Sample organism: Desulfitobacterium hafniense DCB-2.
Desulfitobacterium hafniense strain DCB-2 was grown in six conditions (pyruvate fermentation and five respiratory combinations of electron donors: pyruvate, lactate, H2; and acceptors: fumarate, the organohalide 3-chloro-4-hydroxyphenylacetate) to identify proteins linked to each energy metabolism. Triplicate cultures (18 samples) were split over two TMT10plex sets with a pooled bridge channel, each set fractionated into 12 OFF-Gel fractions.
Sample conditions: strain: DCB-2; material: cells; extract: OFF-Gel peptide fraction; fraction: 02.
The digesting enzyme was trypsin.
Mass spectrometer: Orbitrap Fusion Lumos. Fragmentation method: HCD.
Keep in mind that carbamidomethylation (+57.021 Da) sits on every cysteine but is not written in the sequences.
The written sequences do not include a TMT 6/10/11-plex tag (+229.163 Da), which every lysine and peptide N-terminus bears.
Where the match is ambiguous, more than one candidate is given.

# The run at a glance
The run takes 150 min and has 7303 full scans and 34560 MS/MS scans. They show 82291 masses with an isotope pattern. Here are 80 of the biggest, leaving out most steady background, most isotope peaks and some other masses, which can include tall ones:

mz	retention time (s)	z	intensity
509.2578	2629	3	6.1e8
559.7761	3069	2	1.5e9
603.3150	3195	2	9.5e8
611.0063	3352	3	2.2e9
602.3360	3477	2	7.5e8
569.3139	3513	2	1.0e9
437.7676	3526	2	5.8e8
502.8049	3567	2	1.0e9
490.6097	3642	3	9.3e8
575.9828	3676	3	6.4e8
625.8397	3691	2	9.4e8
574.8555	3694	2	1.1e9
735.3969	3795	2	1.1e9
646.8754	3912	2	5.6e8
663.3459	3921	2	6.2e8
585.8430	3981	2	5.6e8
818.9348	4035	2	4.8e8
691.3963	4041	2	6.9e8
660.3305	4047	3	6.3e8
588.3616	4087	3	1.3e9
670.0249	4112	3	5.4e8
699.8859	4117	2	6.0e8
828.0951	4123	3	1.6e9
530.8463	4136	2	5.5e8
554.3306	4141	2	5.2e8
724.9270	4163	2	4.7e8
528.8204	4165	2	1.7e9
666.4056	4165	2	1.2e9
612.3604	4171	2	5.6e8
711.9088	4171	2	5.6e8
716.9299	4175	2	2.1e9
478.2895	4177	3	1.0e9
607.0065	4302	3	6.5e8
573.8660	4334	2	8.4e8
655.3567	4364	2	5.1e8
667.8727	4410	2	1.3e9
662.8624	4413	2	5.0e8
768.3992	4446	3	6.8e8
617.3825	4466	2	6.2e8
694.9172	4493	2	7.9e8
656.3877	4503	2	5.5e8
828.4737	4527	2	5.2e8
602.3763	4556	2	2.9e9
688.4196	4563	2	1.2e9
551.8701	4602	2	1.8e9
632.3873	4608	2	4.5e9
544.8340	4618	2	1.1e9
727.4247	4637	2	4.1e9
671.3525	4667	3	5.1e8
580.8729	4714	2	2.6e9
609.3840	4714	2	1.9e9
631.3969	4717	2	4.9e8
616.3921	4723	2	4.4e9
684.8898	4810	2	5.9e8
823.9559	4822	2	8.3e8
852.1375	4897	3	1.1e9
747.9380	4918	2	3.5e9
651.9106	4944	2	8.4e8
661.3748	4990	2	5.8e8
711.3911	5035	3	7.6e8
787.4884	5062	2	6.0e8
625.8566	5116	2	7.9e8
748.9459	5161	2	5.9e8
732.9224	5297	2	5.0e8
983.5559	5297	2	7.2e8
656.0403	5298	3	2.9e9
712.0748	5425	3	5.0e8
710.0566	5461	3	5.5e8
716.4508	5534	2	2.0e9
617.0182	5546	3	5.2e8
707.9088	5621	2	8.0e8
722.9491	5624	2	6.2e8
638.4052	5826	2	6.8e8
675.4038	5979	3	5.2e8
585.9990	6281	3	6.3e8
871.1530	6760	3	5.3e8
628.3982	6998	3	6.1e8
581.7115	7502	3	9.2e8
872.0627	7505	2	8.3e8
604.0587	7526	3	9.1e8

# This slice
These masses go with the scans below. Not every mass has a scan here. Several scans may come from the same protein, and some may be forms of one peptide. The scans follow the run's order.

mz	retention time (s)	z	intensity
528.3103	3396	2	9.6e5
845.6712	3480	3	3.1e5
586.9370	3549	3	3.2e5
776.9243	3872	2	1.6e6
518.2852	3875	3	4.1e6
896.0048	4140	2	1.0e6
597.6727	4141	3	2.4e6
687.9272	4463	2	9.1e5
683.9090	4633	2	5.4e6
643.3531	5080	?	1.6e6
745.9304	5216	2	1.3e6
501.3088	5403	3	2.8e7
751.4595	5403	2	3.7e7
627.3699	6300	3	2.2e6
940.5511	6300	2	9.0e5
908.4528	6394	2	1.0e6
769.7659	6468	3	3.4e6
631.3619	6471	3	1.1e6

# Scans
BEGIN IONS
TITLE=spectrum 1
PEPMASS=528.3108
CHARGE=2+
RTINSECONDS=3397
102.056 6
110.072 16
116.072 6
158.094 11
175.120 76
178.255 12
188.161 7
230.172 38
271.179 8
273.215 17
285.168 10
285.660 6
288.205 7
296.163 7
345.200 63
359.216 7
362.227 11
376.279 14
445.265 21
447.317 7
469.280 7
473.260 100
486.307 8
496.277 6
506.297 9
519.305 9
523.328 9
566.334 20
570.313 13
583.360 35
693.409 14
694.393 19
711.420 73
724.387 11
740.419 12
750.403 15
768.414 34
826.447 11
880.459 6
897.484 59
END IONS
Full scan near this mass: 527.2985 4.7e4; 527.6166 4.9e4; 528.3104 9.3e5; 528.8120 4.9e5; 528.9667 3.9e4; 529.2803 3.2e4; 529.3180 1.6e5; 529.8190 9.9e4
Explained peaks: 158.094 is y(1)-NH3, 175.120 is y(1), 230.172 is whole tag, 271.179 is y(2)-NH3, 288.205 is y(2), 296.163 is PPT internal, 345.200 is b(1), 445.265 is a(2), 469.280 is y(4)-NH3, 473.260 is b(2), 486.307 is y(4), 519.305 is parent-H2O++, 566.334 is y(5)-NH3, 570.313 is b(3), 583.360 is y(5), 693.409 is y(6)-H2O, 694.393 is y(6)-NH3, 711.420 is y(6), 740.419 is a(5), 750.403 is b(5)-H2O, 768.414 is b(5)
Peptide: DQPPTIR
ID confidence: 98%
Runners-up: -

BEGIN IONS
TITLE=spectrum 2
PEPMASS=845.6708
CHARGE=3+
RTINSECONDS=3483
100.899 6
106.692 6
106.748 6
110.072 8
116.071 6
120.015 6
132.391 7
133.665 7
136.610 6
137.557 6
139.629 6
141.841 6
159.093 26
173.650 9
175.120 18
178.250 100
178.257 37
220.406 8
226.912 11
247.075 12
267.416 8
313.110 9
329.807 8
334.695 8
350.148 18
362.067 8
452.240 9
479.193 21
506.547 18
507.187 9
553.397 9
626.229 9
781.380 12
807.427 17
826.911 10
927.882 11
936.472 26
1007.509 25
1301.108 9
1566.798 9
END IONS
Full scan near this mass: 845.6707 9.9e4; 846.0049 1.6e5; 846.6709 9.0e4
Explained peaks: none
Peptide: none found

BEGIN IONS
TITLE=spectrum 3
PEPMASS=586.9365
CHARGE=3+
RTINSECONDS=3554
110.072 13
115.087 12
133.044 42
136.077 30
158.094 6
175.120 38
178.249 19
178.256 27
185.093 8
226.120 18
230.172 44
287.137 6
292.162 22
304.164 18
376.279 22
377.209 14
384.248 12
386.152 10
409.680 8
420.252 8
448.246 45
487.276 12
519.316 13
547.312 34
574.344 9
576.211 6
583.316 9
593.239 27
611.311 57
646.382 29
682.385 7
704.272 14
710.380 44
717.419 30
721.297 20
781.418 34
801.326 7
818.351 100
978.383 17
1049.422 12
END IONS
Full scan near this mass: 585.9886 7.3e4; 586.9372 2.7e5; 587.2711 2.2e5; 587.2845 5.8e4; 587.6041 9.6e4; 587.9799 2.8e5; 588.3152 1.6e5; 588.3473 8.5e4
Explained peaks: 133.044 is C(cam) immonium, 136.077 is Y immonium, 158.094 is y(1)-NH3, 175.120 is y(1), 226.120 is PQ internal, 230.172 is whole tag, 287.137 is y(2)-NH3, 304.164 is y(2), 377.209 is b(1), 384.248 is b(2)-CH4SO, 386.152 is CPQ internal, 409.680 is y(6)++, 420.252 is a(2), 448.246 is b(2), 547.312 is b(3)-CH4SO, 576.211 is y(4)-NH3, 583.316 is a(3), 593.239 is y(4), 611.311 is b(3), 646.382 is b(4)-CH4SO, 682.385 is a(4), 704.272 is y(5)-NH3, 710.380 is b(4), 717.419 is b(5)-CH4SO, 721.297 is y(5), 781.418 is b(5), 801.326 is y(6)-NH3, 818.351 is y(6), 978.383 is y(7), 1049.422 is y(8)
Peptide: M[Oxidation]AYVACPQCEER
ID confidence: 99%
Runners-up: -

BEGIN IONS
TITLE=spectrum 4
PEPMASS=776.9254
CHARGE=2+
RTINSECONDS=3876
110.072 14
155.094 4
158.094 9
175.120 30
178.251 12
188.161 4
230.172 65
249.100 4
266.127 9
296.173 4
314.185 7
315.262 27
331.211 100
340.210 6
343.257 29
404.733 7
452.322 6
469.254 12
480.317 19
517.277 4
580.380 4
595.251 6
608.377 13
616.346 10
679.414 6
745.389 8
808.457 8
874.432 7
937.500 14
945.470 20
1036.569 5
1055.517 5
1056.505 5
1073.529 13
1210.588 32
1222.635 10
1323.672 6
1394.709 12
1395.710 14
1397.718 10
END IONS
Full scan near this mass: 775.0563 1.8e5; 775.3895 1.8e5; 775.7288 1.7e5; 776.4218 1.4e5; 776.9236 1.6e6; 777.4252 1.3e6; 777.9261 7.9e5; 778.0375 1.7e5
Explained peaks: 110.072 is H immonium, 158.094 is y(1)-NH3, 175.120 is y(1), 230.172 is whole tag, 266.127 is HQ internal, 314.185 is y(3)-NH3, 315.262 is a(1), 331.211 is y(3), 343.257 is b(1), 452.322 is a(2), 469.254 is b(6)++, 480.317 is b(2), 517.277 is y(5), 580.380 is a(3), 608.377 is b(3), 616.346 is y(6), 679.414 is b(4), 745.389 is y(7), 808.457 is b(5), 874.432 is y(8), 937.500 is b(6), 945.470 is y(9), 1036.569 is b(7), 1055.517 is y(10)-H2O, 1056.505 is y(10)-NH3, 1073.529 is y(10), 1210.588 is y(11), 1222.635 is b(9)
Peptide: IHQAEEVADGVR
ID confidence: 99%
Runners-up: -

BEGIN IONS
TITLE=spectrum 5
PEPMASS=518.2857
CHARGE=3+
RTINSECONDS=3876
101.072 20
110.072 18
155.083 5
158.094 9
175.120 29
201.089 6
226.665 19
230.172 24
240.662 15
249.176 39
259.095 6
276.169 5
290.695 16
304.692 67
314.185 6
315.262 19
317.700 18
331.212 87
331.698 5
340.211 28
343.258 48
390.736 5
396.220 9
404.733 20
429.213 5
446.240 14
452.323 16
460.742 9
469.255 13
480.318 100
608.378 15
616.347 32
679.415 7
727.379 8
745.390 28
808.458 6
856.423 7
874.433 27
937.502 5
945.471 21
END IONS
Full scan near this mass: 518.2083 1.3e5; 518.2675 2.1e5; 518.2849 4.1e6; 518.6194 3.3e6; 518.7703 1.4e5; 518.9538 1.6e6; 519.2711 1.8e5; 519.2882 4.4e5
The same neutral mass as scan 4, in a different charge state and at about the same time. The peaks in common include that scan's b(6), b(6)++, y(1), y(3), y(6), y(7), y(8) and y(9).
Explained peaks: 101.072 is Q immonium, 110.072 is H immonium, 158.094 is y(1)-NH3, 175.120 is y(1), 201.089 is AE internal, 230.172 is whole tag, 240.662 is b(2)++, 259.095 is EE internal, 304.692 is b(3)++, 314.185 is y(3)-NH3, 315.262 is a(1), 331.212 is y(3), 331.698 is b(4)-NH3++, 340.211 is b(4)++, 343.258 is b(1), 396.220 is b(5)-NH3++, 404.733 is b(5)++, 429.213 is y(4)-NH3, 446.240 is y(4), 452.323 is a(2), 460.742 is b(6)-NH3++, 469.255 is b(6)++, 480.318 is b(2), 608.378 is b(3), 616.347 is y(6), 679.415 is b(4), 727.379 is y(7)-H2O, 745.390 is y(7), 808.458 is b(5), 856.423 is y(8)-H2O, 874.433 is y(8), 937.502 is b(6), 945.471 is y(9)
Peptide: IHQAEEVADGVR
ID confidence: 99%
Runners-up: -

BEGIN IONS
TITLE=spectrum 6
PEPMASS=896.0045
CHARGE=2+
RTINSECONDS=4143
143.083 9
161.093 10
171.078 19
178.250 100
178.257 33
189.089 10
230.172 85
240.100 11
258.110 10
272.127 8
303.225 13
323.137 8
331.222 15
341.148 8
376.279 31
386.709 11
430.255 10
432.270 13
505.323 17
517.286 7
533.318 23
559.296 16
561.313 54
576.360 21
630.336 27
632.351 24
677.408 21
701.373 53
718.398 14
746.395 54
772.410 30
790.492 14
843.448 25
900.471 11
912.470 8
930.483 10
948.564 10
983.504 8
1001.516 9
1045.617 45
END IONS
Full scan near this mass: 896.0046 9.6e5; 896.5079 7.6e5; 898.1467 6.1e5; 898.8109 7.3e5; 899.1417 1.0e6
Explained peaks: 230.172 is whole tag, 303.225 is a(1), 331.222 is b(1), 376.279 is y(1), 432.270 is b(2), 505.323 is y(2), 533.318 is a(3), 561.313 is b(3), 576.360 is y(3), 632.351 is b(4), 677.408 is y(4), 718.398 is a(5), 746.395 is b(5), 790.492 is y(5), 843.448 is b(6), 900.471 is b(7), 948.564 is y(7), 983.504 is b(8)-H2O, 1001.516 is b(8), 1045.617 is y(8)
Peptide: TTEANPGTLTAEK
ID confidence: 99%
Runners-up: -

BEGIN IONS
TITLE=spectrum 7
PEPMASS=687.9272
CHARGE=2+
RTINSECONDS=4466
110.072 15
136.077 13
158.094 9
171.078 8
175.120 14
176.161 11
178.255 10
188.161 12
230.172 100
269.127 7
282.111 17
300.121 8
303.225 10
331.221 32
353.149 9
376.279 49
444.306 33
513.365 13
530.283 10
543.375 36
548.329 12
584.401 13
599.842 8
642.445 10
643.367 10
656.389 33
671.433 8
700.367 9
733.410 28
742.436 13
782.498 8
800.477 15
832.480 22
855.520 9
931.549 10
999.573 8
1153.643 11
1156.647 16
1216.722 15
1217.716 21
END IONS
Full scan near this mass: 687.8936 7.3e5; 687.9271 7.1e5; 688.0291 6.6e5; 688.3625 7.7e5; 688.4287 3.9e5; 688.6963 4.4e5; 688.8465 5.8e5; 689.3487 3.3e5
Explained peaks: 230.172 is whole tag, 303.225 is a(1), 331.221 is b(1), 376.279 is y(1), 444.306 is b(2), 543.375 is b(3), 548.329 is y(3), 642.445 is b(4), 733.410 is y(6), 832.480 is y(7), 931.549 is y(8), 999.573 is b(9)
Peptide: TLVVGGAGDK
ID confidence: 99%
Runners-up: -

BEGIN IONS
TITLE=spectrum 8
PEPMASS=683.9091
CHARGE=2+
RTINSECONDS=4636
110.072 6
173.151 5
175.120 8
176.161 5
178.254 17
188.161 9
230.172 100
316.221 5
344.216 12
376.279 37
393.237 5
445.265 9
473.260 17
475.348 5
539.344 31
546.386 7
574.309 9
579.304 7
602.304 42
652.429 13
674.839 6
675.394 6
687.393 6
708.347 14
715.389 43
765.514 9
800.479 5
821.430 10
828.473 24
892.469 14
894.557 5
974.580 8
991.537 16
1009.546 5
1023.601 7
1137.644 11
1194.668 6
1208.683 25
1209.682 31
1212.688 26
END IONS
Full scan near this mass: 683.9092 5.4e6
Explained peaks: 230.172 is whole tag, 376.279 is y(1), 393.237 is b(1), 475.348 is y(2), 546.386 is y(3), 579.304 is b(3), 675.394 is parent-NH3++, 708.347 is b(4), 821.430 is b(5), 892.469 is b(6), 974.580 is y(7), 991.537 is b(7)
Peptide: YGEELAVK
ID confidence: 95%
Runners-up: -
Probable second peptide in the scan: NEELIYK (2+), giving 473.260 is b(2), 539.344 is y(2), 602.304 is b(3), 652.429 is y(3), 715.389 is b(4), 765.514 is y(4), 828.473 is b(5), 894.557 is y(5), 1023.601 is y(6)

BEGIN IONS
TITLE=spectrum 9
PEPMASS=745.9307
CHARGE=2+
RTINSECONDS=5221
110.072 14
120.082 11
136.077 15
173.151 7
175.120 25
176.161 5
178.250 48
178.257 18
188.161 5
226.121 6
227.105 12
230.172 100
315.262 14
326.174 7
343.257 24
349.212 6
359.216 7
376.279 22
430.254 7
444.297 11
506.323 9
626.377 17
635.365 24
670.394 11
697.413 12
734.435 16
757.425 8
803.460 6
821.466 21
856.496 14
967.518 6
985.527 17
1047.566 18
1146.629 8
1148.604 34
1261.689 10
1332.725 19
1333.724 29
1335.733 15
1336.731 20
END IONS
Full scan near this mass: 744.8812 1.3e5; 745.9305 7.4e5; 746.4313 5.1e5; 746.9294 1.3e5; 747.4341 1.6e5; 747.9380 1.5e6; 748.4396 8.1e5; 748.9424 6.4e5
Explained peaks: 136.077 is Y immonium, 175.120 is y(1), 227.105 is PE internal, 230.172 is whole tag, 315.262 is a(1), 326.174 is PEV internal, 343.257 is b(1), 444.297 is y(4), 506.323 is b(2), 635.365 is b(3), 670.394 is y(6), 734.435 is b(4), 757.425 is y(7), 803.460 is b(5)-H2O, 821.466 is b(5), 856.496 is y(8), 1047.566 is b(7), 1146.629 is b(8), 1148.604 is y(10)
Peptide: LYEVSPEVAVR
ID confidence: 99%
Runners-up: -

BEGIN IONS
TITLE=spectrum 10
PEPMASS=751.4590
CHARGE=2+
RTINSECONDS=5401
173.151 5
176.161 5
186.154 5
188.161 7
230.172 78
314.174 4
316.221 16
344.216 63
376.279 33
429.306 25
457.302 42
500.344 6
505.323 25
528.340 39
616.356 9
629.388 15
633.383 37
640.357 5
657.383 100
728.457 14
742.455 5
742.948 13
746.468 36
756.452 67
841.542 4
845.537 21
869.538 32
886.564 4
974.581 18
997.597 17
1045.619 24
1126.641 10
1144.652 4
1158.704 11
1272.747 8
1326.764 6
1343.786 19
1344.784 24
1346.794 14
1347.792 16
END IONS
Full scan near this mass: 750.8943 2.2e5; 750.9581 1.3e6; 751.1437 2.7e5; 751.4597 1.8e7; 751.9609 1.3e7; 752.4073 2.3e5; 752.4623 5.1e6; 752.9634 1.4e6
Explained peaks: 230.172 is whole tag, 314.174 is LAE internal, 316.221 is a(1), 344.216 is b(1), 376.279 is y(1), 429.306 is a(2), 457.302 is b(2), 500.344 is a(3), 505.323 is y(2), 528.340 is b(3), 616.356 is y(3)-NH3, 629.388 is a(4), 633.383 is y(3), 640.357 is b(4)-NH3, 657.383 is b(4), 728.457 is y(4)-H2O, 742.455 is parent-H2O++, 742.948 is parent-NH3++, 746.468 is y(4), 756.452 is b(5), 841.542 is a(6), 845.537 is y(5), 869.538 is b(6), 974.581 is y(6), 997.597 is b(7), 1045.619 is y(7), 1126.641 is b(8), 1158.704 is y(8)
Peptide: NLAEVIQEK
ID confidence: 99%
Runners-up: -

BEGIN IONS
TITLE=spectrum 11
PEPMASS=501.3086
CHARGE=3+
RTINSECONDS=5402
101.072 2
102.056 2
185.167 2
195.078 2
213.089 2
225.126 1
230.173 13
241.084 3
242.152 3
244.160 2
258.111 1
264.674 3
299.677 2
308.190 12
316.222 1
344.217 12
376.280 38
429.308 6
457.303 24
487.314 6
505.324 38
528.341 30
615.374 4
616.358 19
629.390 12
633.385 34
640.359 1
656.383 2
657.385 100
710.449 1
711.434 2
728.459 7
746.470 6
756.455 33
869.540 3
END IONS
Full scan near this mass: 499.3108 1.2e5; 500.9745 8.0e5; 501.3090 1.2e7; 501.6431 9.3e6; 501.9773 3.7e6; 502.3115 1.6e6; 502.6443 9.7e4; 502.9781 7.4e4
Same neutral mass as scan 10, at another charge and at about the same time. The peaks in common include that scan's b(3), b(4), b(5), b(6), y(1), y(2), y(3) and y(4).
Explained peaks: 101.072 is Q immonium, 102.056 is E immonium, 230.173 is whole tag, 242.152 is IQ internal, 244.160 is y(2)-H2O++, 258.111 is QE internal, 308.190 is y(3)-H2O++, 316.222 is a(1), 344.217 is b(1), 376.280 is y(1), 429.308 is a(2), 457.303 is b(2), 487.314 is y(2)-H2O, 505.324 is y(2), 528.341 is b(3), 615.374 is y(3)-H2O, 616.358 is y(3)-NH3, 629.390 is a(4), 633.385 is y(3), 640.359 is b(4)-NH3, 657.385 is b(4), 728.459 is y(4)-H2O, 746.470 is y(4), 756.455 is b(5), 869.540 is b(6)
Peptide: NLAEVIQEK
ID confidence: 99%
Runners-up: -

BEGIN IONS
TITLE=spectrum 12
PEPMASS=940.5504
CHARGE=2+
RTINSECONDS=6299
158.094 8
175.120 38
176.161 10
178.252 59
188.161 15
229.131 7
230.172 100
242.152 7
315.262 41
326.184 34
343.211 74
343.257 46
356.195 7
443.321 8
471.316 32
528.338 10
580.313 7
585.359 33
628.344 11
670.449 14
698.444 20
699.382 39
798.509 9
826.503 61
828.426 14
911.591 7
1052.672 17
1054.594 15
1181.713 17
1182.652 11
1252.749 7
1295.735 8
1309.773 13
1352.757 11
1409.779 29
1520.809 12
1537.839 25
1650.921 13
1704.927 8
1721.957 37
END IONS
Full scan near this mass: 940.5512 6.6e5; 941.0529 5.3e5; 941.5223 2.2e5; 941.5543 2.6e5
Explained peaks: 158.094 is y(1)-NH3, 175.120 is y(1), 229.131 is y(2)-NH3, 230.172 is whole tag, 242.152 is LQ internal, 315.262 is a(1), 326.184 is y(3)-NH3, 343.211 is y(3), 343.257 is b(1), 356.195 is QGGL internal, 443.321 is a(2), 471.316 is b(2), 528.338 is b(3), 585.359 is b(4), 628.344 is y(6), 670.449 is a(5), 698.444 is b(5), 699.382 is y(7), 798.509 is a(6), 826.503 is b(6), 828.426 is y(8), 1052.672 is b(8), 1054.594 is y(10), 1181.713 is b(9), 1182.652 is y(11), 1252.749 is b(10), 1295.735 is y(12), 1309.773 is b(11), 1352.757 is y(13), 1409.779 is y(14), 1520.809 is y(15)-NH3, 1537.839 is y(15)
Peptide: LQGGLQLIEAGVEPAR
ID confidence: 99%
Runners-up: -

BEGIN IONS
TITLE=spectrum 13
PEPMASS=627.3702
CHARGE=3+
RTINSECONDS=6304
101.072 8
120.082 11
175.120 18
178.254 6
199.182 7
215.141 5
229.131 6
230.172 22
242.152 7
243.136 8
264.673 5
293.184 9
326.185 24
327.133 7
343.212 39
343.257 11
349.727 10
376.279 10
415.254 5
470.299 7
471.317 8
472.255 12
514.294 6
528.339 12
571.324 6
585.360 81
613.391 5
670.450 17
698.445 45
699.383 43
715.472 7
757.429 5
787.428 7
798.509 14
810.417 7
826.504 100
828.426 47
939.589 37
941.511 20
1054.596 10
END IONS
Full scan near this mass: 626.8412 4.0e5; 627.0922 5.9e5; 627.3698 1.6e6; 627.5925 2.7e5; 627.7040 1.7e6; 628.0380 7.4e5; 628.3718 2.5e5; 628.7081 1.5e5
Same neutral mass as scan 12, at another charge and at about the same time. Recurring here: scan 12's b(4), b(5), b(6), y(1), y(3), y(7), y(8) and y(10).
Explained peaks: 101.072 is Q immonium, 175.120 is y(1), 215.141 is IE-CO internal, 229.131 is y(2)-NH3, 230.172 is whole tag, 242.152 is LQ internal, 243.136 is IE internal, 326.185 is y(3)-NH3, 343.212 is y(3), 343.257 is b(1), 471.317 is b(2), 472.255 is y(4), 528.339 is b(3), 571.324 is y(5), 585.360 is b(4), 670.450 is a(5), 698.445 is b(5), 699.383 is y(7), 798.509 is a(6), 810.417 is y(8)-H2O, 826.504 is b(6), 828.426 is y(8), 939.589 is b(7), 941.511 is y(9), 1054.596 is y(10)
Peptide: LQGGLQLIEAGVEPAR
ID confidence: 99%
Runners-up: -

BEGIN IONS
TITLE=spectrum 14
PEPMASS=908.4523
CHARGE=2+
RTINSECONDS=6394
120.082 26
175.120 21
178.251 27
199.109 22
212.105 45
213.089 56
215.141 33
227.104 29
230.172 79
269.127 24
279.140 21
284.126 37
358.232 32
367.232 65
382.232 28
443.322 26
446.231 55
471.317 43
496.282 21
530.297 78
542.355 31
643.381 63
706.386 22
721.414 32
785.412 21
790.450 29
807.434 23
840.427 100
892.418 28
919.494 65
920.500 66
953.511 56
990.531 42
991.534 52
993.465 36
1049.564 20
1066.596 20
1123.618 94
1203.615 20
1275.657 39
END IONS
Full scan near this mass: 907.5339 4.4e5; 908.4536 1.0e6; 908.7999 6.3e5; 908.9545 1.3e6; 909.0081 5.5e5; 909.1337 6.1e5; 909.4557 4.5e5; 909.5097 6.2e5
Explained peaks: 120.082 is F immonium, 215.141 is y(2)-CH4SO, 230.172 is whole tag, 279.140 is y(2), 284.126 is APD internal, 367.232 is b(1), 530.297 is b(2), 643.381 is b(3), 790.450 is b(4), 919.494 is b(5), 920.500 is b(5) M+1, 990.531 is b(6), 991.534 is b(6) M+1
Peptide: HYIFEAPDFSTM[Oxidation]I
ID confidence: 98%
Runners-up: -

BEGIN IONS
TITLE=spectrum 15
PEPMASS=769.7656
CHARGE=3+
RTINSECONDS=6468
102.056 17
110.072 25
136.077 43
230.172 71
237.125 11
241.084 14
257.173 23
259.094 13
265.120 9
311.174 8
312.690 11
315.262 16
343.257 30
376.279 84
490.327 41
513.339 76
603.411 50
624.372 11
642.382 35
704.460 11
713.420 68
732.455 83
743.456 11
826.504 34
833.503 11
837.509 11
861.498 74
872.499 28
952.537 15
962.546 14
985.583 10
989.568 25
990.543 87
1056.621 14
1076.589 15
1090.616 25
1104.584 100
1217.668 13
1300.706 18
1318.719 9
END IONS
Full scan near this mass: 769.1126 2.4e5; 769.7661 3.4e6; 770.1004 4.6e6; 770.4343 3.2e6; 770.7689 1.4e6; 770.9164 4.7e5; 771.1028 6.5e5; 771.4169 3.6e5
Explained peaks: 102.056 is E immonium, 110.072 is H immonium, 136.077 is Y immonium, 230.172 is whole tag, 237.125 is TY-CO internal, 241.084 is EE-H2O internal, 257.173 is y(2)++, 259.094 is EE internal, 265.120 is TY internal, 312.690 is y(3)-H2O++, 315.262 is a(1), 343.257 is b(1), 376.279 is y(1), 490.327 is b(2), 513.339 is y(2), 603.411 is b(3), 624.372 is y(3)-H2O, 642.382 is y(3), 704.460 is a(4), 713.420 is y(4), 732.455 is b(4), 826.504 is y(5), 833.503 is a(5), 861.498 is b(5), 962.546 is a(6), 989.568 is y(6), 990.543 is b(6), 1076.589 is a(7), 1090.616 is y(7), 1104.584 is b(7), 1217.668 is b(8), 1300.706 is b(9)-H2O, 1318.719 is b(9)
Peptide: IFLEEENITYLAEHK
ID confidence: 99%
Runners-up: -

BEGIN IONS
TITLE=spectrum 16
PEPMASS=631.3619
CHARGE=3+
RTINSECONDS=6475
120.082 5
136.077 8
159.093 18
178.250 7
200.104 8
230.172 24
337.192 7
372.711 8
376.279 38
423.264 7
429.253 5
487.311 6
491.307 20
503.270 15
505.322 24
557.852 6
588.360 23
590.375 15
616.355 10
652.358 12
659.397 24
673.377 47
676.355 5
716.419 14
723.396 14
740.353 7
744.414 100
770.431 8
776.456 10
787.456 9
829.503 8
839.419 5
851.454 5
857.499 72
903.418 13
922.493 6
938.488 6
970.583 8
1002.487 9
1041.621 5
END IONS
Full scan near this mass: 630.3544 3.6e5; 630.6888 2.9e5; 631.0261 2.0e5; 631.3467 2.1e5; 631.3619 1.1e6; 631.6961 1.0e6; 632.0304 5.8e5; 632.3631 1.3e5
Explained peaks: 200.104 is AQ internal, 230.172 is whole tag, 376.279 is y(1), 487.311 is y(2)-H2O, 503.270 is b(3), 505.322 is y(2), 588.360 is a(4), 616.355 is b(4), 652.358 is y(3), 659.397 is y(4)-CH4SO, 673.377 is b(5), 716.419 is a(6), 723.396 is y(4), 744.414 is b(6), 787.456 is y(5)-CH4SO, 829.503 is a(7), 851.454 is y(5), 857.499 is b(7), 922.493 is y(6), 970.583 is b(8), 1041.621 is b(9)
Peptide: DSALGALIAQAM[Oxidation]EK
ID confidence: 99%
Runners-up: -
Probable second peptide in the scan: FM[Oxidation]ESYVIWVDK (3+), giving 491.307 is y(2), 590.375 is y(3), 740.353 is b(4), 776.456 is y(4), 903.418 is b(5), 1002.487 is b(6)

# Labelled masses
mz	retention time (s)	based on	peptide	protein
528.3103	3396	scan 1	DQPPTIR	60 kDa chaperonin (B8FVZ4)
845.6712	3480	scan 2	unassigned	-
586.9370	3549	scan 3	M[Oxidation]AYVACPQCEER	Iron-sulfur cluster carrier protein (B8G011)
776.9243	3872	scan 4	IHQAEEVADGVR	Heme chaperone HemW (B8FUP1)
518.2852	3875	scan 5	IHQAEEVADGVR	Heme chaperone HemW (B8FUP1)
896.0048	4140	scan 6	TTEANPGTLTAEK	Heme chaperone HemW (B8FUP1)
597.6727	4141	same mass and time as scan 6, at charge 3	TTEANPGTLTAEK	Heme chaperone HemW (B8FUP1)
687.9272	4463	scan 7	TLVVGGAGDK	60 kDa chaperonin (B8FVZ4)
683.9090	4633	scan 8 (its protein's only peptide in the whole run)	YGEELAVK	Dhaf_3740 (or a close relative) (rests on one peptide)
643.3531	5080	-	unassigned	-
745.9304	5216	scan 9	LYEVSPEVAVR	Serine protease (B8G2H5)
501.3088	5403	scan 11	NLAEVIQEK	Iron-sulfur cluster carrier protein (B8G011)
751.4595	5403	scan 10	NLAEVIQEK	Iron-sulfur cluster carrier protein (B8G011)
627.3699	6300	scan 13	LQGGLQLIEAGVEPAR	60 kDa chaperonin (B8FVZ4)
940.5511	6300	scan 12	LQGGLQLIEAGVEPAR	60 kDa chaperonin (B8FVZ4)
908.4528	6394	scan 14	HYIFEAPDFSTM[Oxidation]I	60 kDa chaperonin (B8FVZ4)
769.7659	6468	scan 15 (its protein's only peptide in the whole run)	IFLEEENITYLAEHK	ABC transporter related (B8FR70) (rests on one peptide)
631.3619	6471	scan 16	DSALGALIAQAM[Oxidation]EK	60 kDa chaperonin (B8FVZ4)

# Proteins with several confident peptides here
- Scans 1, 7, 12, 13, 14 and 16: 5 peptides of 60 kDa chaperonin (Dhaf_0716, B8FVZ4). These scans cover residues 104-119, 157-170, 210-216, 332-341 and 529-541 of its 541 residues.
- Scans 3, 10 and 11: 2 peptides of Iron-sulfur cluster carrier protein (Dhaf_3049, B8G011). These scans cover residues 207-218 and 271-279 of its 281 residues.
- Scans 4, 5 and 6: 2 peptides of Heme chaperone HemW (Dhaf_4306, B8FUP1). These scans cover residues 90-102 and 132-143 of its 375 residues.